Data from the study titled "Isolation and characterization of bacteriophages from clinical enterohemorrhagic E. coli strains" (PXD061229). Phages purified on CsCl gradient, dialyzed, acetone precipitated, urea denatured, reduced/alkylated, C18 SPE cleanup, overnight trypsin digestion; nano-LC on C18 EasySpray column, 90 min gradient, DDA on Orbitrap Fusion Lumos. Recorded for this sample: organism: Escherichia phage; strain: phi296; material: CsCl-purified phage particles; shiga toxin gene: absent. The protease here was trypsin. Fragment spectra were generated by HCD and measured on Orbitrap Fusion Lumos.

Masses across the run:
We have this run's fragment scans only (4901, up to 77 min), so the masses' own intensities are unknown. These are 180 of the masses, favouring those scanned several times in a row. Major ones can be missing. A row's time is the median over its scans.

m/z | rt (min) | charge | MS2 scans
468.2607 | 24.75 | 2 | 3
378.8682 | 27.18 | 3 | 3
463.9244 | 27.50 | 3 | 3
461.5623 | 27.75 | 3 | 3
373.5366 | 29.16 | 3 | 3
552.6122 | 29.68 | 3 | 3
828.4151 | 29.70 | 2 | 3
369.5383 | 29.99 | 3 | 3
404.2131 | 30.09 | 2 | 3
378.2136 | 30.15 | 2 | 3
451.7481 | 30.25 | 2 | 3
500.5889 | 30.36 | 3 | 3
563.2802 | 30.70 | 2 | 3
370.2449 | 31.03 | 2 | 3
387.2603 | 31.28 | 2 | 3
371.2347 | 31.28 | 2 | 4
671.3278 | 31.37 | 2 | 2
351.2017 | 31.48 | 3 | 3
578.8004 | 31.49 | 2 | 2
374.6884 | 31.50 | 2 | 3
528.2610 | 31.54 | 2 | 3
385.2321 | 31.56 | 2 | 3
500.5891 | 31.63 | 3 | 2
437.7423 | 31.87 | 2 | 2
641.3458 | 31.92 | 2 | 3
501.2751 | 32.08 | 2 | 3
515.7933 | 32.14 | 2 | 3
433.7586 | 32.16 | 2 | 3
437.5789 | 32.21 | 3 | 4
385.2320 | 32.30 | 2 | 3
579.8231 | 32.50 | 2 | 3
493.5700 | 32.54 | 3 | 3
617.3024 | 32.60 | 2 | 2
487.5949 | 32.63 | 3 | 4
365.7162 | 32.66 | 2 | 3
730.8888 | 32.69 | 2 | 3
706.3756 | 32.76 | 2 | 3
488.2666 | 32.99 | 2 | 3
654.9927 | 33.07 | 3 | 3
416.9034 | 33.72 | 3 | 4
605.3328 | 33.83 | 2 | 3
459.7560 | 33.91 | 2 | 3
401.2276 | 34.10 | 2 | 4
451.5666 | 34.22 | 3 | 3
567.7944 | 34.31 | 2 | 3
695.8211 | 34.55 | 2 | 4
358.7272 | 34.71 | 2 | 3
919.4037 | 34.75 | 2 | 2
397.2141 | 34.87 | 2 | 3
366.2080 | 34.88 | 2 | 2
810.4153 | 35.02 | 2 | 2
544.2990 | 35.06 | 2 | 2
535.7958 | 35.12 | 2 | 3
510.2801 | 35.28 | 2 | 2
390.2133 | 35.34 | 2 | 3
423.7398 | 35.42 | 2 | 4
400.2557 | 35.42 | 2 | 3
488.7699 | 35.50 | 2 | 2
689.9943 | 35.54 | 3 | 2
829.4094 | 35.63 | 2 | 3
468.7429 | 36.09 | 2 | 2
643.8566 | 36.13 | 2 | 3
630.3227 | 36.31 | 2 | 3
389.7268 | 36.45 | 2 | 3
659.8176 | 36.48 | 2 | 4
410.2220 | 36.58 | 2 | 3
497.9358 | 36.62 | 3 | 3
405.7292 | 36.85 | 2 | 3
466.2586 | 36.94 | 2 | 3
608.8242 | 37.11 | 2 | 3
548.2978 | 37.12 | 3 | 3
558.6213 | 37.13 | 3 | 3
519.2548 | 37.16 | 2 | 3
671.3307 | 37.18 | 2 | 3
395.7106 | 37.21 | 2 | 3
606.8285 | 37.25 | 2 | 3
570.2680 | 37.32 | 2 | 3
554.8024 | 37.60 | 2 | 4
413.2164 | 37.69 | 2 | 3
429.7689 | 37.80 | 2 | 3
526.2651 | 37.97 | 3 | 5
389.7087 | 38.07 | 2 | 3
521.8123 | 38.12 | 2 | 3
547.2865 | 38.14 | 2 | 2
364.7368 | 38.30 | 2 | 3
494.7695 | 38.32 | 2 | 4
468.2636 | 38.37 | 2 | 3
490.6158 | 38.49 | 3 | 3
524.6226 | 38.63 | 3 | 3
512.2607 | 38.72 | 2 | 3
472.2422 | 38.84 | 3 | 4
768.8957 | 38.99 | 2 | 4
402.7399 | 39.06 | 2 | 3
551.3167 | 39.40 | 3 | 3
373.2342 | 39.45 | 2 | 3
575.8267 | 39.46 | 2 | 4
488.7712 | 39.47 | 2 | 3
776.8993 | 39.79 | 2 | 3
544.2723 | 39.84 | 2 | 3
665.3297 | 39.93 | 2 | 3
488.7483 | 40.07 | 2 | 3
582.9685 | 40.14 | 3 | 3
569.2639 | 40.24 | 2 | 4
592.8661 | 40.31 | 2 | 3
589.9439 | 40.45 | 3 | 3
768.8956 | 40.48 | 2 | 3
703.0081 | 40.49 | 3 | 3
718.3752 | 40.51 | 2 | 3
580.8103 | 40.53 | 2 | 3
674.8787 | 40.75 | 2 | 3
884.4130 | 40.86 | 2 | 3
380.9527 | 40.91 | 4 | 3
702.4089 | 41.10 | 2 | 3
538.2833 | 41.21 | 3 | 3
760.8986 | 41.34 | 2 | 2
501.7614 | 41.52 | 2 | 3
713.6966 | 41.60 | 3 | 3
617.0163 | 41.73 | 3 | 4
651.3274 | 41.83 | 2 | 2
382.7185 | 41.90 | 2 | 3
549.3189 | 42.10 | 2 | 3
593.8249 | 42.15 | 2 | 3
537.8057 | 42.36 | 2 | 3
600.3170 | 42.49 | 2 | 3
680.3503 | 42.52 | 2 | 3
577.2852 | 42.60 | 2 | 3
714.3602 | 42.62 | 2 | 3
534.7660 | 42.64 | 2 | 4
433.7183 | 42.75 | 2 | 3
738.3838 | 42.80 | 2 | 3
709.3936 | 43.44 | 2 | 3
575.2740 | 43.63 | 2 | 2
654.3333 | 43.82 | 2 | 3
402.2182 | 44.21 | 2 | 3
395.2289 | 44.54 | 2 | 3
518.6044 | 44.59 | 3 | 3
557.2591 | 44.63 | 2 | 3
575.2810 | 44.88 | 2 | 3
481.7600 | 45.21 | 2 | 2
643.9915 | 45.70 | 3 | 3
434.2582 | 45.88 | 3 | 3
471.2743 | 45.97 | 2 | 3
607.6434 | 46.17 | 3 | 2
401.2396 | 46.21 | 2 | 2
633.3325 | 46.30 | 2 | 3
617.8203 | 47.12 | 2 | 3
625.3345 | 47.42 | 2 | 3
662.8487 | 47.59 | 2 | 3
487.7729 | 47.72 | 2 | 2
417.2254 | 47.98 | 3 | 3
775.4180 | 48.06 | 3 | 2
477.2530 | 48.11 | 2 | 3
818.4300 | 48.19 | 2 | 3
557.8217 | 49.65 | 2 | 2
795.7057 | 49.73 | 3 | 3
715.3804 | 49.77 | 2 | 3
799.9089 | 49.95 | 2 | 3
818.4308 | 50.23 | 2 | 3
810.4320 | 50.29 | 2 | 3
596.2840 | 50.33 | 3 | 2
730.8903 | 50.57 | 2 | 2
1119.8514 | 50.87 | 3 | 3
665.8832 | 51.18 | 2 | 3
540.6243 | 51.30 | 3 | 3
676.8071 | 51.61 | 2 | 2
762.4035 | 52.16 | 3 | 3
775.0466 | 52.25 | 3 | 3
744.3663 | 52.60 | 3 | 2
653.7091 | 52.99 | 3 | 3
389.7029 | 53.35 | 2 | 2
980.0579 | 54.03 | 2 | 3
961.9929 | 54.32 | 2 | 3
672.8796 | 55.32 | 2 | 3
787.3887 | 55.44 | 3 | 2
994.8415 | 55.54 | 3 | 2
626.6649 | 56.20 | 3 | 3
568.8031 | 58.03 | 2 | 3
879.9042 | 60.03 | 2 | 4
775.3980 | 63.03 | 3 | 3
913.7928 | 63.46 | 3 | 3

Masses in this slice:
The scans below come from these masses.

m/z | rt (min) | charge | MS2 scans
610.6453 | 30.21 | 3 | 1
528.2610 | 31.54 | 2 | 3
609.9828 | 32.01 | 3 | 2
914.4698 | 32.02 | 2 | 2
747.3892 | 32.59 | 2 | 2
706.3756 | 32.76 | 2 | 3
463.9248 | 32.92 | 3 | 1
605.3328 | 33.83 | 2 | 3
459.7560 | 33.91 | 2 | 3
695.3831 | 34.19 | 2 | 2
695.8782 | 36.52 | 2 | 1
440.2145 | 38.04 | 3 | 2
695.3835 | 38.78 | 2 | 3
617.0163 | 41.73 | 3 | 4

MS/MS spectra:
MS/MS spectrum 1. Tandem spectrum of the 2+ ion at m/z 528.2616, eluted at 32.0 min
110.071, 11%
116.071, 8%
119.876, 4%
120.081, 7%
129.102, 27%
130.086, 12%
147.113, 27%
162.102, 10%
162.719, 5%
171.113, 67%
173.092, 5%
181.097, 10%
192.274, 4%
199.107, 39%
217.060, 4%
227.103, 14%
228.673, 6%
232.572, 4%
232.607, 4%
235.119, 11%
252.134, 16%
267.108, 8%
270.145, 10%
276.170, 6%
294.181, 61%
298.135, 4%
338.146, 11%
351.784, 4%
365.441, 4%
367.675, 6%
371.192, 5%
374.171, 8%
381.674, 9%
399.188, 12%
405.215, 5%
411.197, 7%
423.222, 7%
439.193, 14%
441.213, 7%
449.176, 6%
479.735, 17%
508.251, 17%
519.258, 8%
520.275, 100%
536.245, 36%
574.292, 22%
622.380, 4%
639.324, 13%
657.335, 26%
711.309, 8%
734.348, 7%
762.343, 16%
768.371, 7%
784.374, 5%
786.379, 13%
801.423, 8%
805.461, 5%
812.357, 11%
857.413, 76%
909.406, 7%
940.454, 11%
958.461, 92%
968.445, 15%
Call: PTAEHPEFK
Reliability: confident, 99%
Annotated peaks: 147.113: y1, 294.181: y2, 423.222: y3, 520.275: y4, 657.335: y5, 786.379: y6, 857.413: y7, 958.461: y8, 479.735: y8^2+, 199.107: b2, 270.145: b3, 399.188: b4, 536.245: b5, 762.343: b7, 381.674: b7^2+, 909.406: b8, 129.102: y1-18, 130.086: y1-17, 276.170: y2-18, 405.215: y3-18, 639.324: y5-18, 768.371: y6-18, 940.454: y8-18, 181.097: b2-18, 252.134: b3-18, 171.113: a2, 371.192: a4, 508.251: a5, 734.348: a7, 519.258: prec-18^2+, 173.092: int TA, 227.103: int PE, 235.119: int HP, 267.108: int EH, 338.146: int AEH, 374.171: int PEF, 439.193: int TAEH, 110.071: imm H, 120.081: imm F

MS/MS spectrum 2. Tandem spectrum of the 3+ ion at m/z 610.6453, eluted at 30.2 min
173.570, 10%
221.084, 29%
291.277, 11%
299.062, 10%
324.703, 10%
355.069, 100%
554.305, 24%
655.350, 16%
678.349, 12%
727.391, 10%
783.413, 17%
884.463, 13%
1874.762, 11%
Call: GPQGVQGPAGPTGATGPAGPR
Reliability: tentative, 60%
Annotated peaks: 554.305: y6, 655.350: y7, 783.413: y9, 884.463: y10

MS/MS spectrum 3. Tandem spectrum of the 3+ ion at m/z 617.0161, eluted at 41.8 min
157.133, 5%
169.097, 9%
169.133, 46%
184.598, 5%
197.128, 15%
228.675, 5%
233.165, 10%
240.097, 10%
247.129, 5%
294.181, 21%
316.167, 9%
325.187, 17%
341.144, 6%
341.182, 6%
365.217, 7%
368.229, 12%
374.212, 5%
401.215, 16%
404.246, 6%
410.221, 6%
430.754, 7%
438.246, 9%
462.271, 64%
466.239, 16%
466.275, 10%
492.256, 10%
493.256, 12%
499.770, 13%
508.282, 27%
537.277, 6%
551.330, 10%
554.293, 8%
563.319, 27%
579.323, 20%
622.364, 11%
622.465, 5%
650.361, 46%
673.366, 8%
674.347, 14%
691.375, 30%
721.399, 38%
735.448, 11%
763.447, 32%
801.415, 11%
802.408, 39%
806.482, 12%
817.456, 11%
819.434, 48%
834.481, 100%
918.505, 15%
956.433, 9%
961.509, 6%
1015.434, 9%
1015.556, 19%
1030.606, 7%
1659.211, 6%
Call: LNTHIALAPVQQTPAFK
Reliability: confident, 99%
Annotated peaks: 294.181: y2, 365.217: y3, 462.271: y4, 563.319: y5, 691.375: y6, 819.434: y7, 410.221: y7^2+, 918.505: y8, 1015.556: y9, 508.282: y9^2+, 466.239: b4, 579.323: b5, 650.361: b6, 763.447: b7, 834.481: b8, 466.275: b9^2+, 1030.606: b10, 673.366: y6-18, 674.347: y6-17, 801.415: y7-18, 802.408: y7-17, 401.215: y7-18^2+, 499.770: y9-17^2+, 817.456: b8-17, 438.246: a4, 551.330: a5, 622.364: a6, 735.448: a7, 806.482: a8, 169.097: int AP, 169.133: int PV-28, 197.128: int PV, 316.167: int PAF, 325.187: int PVQ, 554.293: int PVQQT

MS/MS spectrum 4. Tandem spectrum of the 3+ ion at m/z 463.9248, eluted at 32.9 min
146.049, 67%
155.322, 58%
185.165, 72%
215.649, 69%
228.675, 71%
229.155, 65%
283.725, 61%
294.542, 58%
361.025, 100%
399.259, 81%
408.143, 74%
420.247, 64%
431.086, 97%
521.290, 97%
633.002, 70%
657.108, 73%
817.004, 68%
Call: VLVSENNLTATTK
Reliability: fairly confident, 90%
Annotated peaks: 420.247: y4, 521.290: y5, 399.259: b4, 185.165: a2

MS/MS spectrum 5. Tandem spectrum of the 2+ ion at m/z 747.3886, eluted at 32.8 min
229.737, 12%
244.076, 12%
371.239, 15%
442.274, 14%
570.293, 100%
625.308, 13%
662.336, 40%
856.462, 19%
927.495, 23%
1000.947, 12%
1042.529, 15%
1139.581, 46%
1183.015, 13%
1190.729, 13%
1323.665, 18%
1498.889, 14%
Call: GLPSPDAQNATAPVR
Reliability: confident, 99%
Annotated peaks: 371.239: y3, 442.274: y4, 856.462: y8, 927.495: y9, 1042.529: y10, 1139.581: y11, 570.293: y11^2+, 1323.665: y13, 662.336: y13^2+

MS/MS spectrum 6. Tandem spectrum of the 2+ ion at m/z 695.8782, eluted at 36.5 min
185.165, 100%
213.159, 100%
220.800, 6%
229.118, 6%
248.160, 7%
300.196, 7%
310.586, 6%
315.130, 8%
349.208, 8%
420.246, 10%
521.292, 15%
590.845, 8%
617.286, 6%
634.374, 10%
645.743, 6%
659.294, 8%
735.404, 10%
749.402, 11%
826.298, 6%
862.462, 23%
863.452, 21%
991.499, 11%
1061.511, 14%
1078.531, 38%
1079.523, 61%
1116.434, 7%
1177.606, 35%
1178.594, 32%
Call: VLVSENN(+0.98)LTATTK
Reliability: leaning, 70%
Also possible: VLVSENNLTATTK with an M+1 precursor (doubtful, 15%); VLVSEN(+0.98)NLTATTK (doubtful, 5%)
Annotated peaks (best match): 248.160: y2, 349.208: y3, 420.246: y4, 521.292: y5, 634.374: y6, 749.402: y7, 863.452: y8, 1079.523: y10, 1178.594: y11, 213.159: b2, 1061.511: y10-18, 185.165: a2, 229.118: int N(+0.98)L

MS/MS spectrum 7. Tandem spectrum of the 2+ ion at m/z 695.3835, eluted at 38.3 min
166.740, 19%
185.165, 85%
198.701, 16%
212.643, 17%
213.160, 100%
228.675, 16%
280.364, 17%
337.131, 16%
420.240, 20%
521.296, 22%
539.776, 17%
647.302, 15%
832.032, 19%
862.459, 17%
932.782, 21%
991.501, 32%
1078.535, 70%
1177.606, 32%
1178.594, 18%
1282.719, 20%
Call: VLVSENNLTATTK
Reliability: confident, 99%
Annotated peaks: 420.240: y4, 521.296: y5, 862.459: y8, 991.501: y9, 1078.535: y10, 539.776: y10^2+, 1177.606: y11, 213.160: b2, 185.165: a2

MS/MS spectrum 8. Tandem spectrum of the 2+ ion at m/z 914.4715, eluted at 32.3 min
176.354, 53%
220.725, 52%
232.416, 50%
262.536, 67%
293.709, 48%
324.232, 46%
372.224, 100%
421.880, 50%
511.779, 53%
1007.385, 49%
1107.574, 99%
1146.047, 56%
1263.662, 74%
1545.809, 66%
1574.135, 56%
Call: GPQGPQGVAGPVGPAGEPGAK
Reliability: tentative, 60%
Annotated peaks: 372.224: y4, 1107.574: y13, 1263.662: y15, 1545.809: y18

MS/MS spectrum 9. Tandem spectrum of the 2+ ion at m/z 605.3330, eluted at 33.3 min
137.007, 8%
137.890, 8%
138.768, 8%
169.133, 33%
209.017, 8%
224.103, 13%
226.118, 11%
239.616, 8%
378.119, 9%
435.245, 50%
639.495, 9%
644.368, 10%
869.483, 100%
Call: GSPVPQVEAVAR
Reliability: tentative, 60%
Annotated peaks: 644.368: y6, 869.483: y8, 435.245: y8^2+, 224.103: b3-18, 226.118: int PQ

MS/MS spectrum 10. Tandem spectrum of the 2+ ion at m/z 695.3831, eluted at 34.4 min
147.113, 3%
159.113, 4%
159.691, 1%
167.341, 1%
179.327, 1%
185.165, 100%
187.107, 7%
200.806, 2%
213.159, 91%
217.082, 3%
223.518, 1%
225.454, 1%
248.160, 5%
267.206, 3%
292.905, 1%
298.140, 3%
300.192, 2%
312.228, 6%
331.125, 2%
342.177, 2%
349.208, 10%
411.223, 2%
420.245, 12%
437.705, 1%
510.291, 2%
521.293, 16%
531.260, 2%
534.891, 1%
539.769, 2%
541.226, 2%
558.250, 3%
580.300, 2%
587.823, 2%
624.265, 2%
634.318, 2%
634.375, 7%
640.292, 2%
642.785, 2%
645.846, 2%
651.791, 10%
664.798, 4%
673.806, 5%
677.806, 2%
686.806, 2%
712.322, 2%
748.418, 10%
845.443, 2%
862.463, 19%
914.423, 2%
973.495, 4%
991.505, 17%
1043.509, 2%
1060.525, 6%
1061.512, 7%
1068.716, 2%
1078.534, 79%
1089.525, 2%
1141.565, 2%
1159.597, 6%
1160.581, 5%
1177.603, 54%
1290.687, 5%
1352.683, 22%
Same precursor as scan 7, but 4 min earlier. Shared peaks include that scan's b2, y4, y5, y8, y9, y10, y10^2+ and y11.
Call: VLVSENNLTATTK
Reliability: confident, 99%
Annotated peaks: 147.113: y1, 248.160: y2, 349.208: y3, 420.245: y4, 521.293: y5, 634.375: y6, 748.418: y7, 862.463: y8, 991.505: y9, 1078.534: y10, 539.769: y10^2+, 1177.603: y11, 1290.687: y12, 645.846: y12^2+, 213.159: b2, 312.228: b3, 845.443: y8-17, 973.495: y9-18, 1060.525: y10-18, 1061.512: y10-17, 531.260: y10-17^2+, 1159.597: y11-18, 1160.581: y11-17, 580.300: y11-18^2+, 510.291: b5-18, 185.165: a2, 159.113: int VS-28, 187.107: int VS, 217.082: int SE, 300.192: int LVS, 331.125: int SEN, 342.177: int NNL

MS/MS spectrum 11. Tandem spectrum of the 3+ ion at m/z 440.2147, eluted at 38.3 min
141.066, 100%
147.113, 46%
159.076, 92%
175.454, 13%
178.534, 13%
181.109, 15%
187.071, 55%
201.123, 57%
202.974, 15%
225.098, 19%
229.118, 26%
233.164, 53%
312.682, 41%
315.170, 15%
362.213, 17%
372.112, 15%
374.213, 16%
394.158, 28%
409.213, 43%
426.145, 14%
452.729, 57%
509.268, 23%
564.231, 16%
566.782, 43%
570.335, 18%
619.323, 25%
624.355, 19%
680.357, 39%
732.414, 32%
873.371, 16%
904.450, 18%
Call: GEDLSHADFSLK
Reliability: confident, 99%
Annotated peaks: 147.113: y1, 680.357: y6, 409.213: y7^2+, 904.450: y8, 452.729: y8^2+, 509.268: y9^2+, 566.782: y10^2+, 187.071: b2, 159.076: a2, 201.123: int LS, 225.098: int SH, 229.118: int DL

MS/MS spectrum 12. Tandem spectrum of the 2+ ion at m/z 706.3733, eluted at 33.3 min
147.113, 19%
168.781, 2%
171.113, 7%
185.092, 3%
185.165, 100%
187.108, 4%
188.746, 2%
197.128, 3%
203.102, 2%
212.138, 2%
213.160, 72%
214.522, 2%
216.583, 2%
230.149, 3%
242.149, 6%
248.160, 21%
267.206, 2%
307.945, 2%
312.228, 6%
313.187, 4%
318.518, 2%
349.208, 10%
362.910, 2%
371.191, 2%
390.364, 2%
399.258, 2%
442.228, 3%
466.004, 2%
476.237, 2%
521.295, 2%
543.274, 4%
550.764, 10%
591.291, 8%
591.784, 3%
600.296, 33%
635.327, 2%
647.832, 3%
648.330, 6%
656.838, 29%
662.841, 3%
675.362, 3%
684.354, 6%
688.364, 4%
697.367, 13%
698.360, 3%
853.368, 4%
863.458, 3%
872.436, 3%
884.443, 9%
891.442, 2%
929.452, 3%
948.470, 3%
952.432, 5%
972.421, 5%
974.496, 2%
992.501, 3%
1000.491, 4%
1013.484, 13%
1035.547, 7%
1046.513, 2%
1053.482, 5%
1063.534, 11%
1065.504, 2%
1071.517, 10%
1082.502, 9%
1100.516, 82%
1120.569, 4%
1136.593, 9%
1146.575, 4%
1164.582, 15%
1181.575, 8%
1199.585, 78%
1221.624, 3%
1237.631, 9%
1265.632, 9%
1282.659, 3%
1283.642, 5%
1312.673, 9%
Against scan 7, this peptide measures about 21.98 Da heavier. Recurring here: that scan's b2 and y5. Shifted by that mass, divided by the ion's charge: that scan's y9 to 1013.484, y10 to 1100.516, y10^2+ to 550.764, y11 to 1199.585.
Call: VLVSENNLTATTK, carrying a sodium ion in place of a proton (+21.982 Da) at an undetermined site
Reliability: fairly confident, 90%
Annotated peaks: 147.113: y1, 248.160: y2, 349.208: y3, 521.295: y5, 1013.484: y9, 1100.516: y10, 550.764: y10^2+, 1199.585: y11, 600.296: y11^2+, 1312.673: y12, 656.838: y12^2+, 213.160: b2, 312.228: b3, 399.258: b4, 992.501: b9, 1063.534: b10, 1164.582: b11, 1265.632: b12, 230.149: y2-18, 1082.502: y10-18, 1181.575: y11-18, 591.291: y11-18^2+, 591.784: y11-17^2+, 647.832: y12-18^2+, 648.330: y12-17^2+, 974.496: b9-18, 1046.513: b10-17, 1146.575: b11-18, 185.165: a2, 1035.547: a10, 1136.593: a11, 1237.631: a12, 697.367: prec-18^2+, 185.092: int TT-18, 187.108: int VS, 203.102: int TT

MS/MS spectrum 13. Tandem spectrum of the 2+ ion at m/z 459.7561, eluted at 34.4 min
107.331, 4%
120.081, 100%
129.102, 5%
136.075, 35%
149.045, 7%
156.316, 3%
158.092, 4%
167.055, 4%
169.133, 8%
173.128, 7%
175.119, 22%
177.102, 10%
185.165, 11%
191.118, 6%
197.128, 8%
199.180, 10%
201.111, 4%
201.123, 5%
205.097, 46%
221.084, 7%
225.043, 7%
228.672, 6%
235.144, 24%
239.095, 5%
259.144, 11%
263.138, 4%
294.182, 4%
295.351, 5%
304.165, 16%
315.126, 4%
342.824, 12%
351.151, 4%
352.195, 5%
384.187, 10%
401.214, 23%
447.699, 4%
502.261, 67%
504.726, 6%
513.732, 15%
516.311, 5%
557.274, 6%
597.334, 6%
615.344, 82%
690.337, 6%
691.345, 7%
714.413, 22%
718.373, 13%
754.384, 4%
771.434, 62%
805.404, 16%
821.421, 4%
Call: FGVITPER
Reliability: confident, 99%
Annotated peaks: 175.119: y1, 401.214: y3, 502.261: y4, 714.413: y6, 771.434: y7, 205.097: b2, 304.165: b3, 615.344: b6, 158.092: y1-17, 384.187: y3-17, 597.334: b6-18, 177.102: a2, 120.081: imm F

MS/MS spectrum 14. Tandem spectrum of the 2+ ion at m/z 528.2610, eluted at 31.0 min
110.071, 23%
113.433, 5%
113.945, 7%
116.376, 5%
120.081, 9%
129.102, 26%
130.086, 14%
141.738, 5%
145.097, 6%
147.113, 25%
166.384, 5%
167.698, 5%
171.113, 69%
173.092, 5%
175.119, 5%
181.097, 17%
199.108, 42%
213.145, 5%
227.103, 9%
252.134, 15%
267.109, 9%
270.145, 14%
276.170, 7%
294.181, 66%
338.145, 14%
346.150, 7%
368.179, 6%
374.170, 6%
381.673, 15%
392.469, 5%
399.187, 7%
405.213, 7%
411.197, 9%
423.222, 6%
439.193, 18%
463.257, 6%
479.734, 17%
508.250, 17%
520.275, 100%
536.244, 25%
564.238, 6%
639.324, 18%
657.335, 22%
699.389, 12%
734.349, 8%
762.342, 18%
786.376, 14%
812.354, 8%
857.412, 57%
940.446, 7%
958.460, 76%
The same precursor as scan 1. The peaks in common include that scan's y2, y3, y4, y5, y6, y7, y8 and y8^2+.
Call: PTAEHPEFK
Reliability: confident, 99%
Annotated peaks: 147.113: y1, 294.181: y2, 423.222: y3, 520.275: y4, 657.335: y5, 786.376: y6, 857.412: y7, 958.460: y8, 479.734: y8^2+, 199.108: b2, 270.145: b3, 399.187: b4, 536.244: b5, 762.342: b7, 381.673: b7^2+, 129.102: y1-18, 130.086: y1-17, 276.170: y2-18, 405.213: y3-18, 639.324: y5-18, 940.446: y8-18, 181.097: b2-18, 252.134: b3-18, 171.113: a2, 508.250: a5, 734.349: a7, 145.097: int TA-28, 173.092: int TA, 227.103: int PE, 267.109: int EH, 338.145: int AEH, 374.170: int PEF, 439.193: int TAEH, 110.071: imm H, 120.081: imm F

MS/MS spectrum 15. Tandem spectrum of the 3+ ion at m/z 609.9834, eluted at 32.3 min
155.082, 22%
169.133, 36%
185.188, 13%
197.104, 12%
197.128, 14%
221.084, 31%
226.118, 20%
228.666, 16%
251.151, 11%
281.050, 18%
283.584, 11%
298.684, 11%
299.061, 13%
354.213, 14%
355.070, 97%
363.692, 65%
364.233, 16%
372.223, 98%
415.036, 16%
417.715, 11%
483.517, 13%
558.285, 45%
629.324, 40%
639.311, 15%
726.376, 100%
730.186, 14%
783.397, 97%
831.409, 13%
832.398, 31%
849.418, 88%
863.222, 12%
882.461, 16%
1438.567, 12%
Call: GPQGPQGVAGPVGPAGEPGAK
Reliability: fairly confident, 90%
Annotated peaks: 372.223: y4, 558.285: y6, 629.324: y7, 726.376: y8, 363.692: y8^2+, 783.397: y9, 882.461: y10, 155.082: b2, 849.418: b10, 354.213: y4-18, 831.409: b10-18, 832.398: b10-17, 169.133: int PV-28, 197.128: int PV, 226.118: int PQ

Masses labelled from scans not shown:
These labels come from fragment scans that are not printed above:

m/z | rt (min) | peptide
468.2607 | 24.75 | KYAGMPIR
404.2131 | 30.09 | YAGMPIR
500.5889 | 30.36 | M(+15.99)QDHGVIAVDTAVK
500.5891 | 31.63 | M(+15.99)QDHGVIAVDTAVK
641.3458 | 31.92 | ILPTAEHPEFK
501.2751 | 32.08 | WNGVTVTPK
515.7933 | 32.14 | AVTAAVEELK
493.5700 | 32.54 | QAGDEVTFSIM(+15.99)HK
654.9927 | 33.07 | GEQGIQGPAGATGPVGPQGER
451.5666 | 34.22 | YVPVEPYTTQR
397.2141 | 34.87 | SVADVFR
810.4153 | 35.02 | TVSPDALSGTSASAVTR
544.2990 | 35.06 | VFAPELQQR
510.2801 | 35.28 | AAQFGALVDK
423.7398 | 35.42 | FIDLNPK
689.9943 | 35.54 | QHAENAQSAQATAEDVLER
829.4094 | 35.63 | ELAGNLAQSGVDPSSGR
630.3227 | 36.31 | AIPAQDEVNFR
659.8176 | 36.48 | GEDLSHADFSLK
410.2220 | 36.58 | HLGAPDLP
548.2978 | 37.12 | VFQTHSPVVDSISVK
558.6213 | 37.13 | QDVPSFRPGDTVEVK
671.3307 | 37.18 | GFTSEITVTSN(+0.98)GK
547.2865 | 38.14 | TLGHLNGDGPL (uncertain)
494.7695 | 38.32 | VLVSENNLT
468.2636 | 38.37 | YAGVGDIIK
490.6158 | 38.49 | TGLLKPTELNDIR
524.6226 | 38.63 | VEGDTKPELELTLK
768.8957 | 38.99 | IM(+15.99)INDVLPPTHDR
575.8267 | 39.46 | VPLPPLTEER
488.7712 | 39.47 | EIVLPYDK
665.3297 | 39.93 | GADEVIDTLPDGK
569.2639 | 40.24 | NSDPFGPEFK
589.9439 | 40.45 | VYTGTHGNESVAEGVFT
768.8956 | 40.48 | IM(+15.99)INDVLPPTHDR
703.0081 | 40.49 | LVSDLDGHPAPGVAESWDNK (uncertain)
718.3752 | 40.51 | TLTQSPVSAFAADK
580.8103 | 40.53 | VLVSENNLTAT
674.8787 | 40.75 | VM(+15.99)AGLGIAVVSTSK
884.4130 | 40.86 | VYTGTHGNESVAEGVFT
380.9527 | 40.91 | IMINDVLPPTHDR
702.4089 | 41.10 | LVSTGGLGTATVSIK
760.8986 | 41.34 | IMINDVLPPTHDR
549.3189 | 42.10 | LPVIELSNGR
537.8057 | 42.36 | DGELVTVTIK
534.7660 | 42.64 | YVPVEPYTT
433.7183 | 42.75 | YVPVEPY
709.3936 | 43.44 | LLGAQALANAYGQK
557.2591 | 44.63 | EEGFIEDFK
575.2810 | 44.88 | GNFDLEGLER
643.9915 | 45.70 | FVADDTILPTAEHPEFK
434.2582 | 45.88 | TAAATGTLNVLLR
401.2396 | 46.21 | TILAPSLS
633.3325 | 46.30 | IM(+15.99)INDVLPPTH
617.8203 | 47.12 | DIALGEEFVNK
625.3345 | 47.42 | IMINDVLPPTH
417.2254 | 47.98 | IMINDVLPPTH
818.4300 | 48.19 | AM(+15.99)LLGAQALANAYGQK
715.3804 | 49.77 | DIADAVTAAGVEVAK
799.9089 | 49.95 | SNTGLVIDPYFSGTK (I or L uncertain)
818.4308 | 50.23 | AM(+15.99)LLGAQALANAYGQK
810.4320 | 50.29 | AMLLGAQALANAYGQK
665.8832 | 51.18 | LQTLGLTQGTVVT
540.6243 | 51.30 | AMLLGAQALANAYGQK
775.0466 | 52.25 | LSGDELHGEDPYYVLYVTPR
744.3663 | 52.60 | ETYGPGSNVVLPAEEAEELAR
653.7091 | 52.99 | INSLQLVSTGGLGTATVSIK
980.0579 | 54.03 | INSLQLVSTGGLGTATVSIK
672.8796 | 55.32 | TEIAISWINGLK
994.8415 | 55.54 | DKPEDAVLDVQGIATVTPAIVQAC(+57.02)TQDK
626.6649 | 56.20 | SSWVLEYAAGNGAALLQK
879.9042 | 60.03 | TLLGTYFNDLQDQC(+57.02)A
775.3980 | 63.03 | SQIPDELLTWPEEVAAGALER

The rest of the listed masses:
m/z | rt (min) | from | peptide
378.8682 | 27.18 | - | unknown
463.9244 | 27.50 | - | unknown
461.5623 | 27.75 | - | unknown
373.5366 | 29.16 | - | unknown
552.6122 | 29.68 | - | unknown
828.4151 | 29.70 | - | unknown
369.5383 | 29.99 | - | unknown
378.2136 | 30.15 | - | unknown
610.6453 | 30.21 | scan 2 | GPQGVQGPAGPTGATGPAGPR (uncertain)
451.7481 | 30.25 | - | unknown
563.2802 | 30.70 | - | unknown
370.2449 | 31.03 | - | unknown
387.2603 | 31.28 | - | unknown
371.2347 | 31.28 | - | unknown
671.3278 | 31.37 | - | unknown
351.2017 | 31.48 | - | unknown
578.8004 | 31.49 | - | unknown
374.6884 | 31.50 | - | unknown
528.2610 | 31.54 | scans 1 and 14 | PTAEHPEFK
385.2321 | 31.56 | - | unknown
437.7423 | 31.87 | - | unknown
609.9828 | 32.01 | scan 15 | GPQGPQGVAGPVGPAGEPGAK
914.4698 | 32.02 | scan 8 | GPQGPQGVAGPVGPAGEPGAK (uncertain)
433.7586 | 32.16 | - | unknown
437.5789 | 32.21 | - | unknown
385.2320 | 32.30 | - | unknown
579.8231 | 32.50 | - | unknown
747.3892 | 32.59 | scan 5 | GLPSPDAQNATAPVR
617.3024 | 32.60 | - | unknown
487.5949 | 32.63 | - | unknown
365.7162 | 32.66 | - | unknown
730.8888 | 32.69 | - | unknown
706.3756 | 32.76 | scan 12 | VLVSENNLTATTK + a sodium ion in place of a proton (+21.982 Da) (site open)
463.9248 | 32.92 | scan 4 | VLVSENNLTATTK
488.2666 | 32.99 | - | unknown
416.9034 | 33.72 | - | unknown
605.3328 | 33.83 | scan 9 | GSPVPQVEAVAR (uncertain)
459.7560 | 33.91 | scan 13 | FGVITPER
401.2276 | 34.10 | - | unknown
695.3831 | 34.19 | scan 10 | VLVSENNLTATTK
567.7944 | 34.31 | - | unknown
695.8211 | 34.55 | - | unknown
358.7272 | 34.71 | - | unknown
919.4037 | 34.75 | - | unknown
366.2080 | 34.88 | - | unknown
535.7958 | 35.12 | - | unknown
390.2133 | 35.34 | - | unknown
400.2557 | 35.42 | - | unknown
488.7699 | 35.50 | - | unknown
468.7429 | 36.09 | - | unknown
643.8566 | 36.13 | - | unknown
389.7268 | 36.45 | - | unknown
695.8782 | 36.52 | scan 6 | VLVSENN(+0.98)LTATTK (modification uncertain)
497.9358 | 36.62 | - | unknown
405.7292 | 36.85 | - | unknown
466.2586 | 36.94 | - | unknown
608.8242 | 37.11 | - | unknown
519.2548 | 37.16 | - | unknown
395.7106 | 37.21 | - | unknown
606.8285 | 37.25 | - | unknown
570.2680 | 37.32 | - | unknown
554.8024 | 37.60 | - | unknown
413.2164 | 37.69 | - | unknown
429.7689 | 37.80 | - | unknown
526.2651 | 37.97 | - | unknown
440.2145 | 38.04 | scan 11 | GEDLSHADFSLK
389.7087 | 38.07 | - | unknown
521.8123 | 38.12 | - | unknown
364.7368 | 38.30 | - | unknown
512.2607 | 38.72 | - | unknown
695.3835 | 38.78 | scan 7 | VLVSENNLTATTK
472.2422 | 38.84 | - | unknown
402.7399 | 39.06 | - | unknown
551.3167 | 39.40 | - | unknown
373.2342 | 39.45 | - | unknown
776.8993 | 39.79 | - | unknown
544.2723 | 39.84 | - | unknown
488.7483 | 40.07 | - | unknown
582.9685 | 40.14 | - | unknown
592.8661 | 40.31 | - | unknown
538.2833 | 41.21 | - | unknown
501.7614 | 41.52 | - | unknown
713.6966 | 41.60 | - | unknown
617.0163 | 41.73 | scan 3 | LNTHIALAPVQQTPAFK
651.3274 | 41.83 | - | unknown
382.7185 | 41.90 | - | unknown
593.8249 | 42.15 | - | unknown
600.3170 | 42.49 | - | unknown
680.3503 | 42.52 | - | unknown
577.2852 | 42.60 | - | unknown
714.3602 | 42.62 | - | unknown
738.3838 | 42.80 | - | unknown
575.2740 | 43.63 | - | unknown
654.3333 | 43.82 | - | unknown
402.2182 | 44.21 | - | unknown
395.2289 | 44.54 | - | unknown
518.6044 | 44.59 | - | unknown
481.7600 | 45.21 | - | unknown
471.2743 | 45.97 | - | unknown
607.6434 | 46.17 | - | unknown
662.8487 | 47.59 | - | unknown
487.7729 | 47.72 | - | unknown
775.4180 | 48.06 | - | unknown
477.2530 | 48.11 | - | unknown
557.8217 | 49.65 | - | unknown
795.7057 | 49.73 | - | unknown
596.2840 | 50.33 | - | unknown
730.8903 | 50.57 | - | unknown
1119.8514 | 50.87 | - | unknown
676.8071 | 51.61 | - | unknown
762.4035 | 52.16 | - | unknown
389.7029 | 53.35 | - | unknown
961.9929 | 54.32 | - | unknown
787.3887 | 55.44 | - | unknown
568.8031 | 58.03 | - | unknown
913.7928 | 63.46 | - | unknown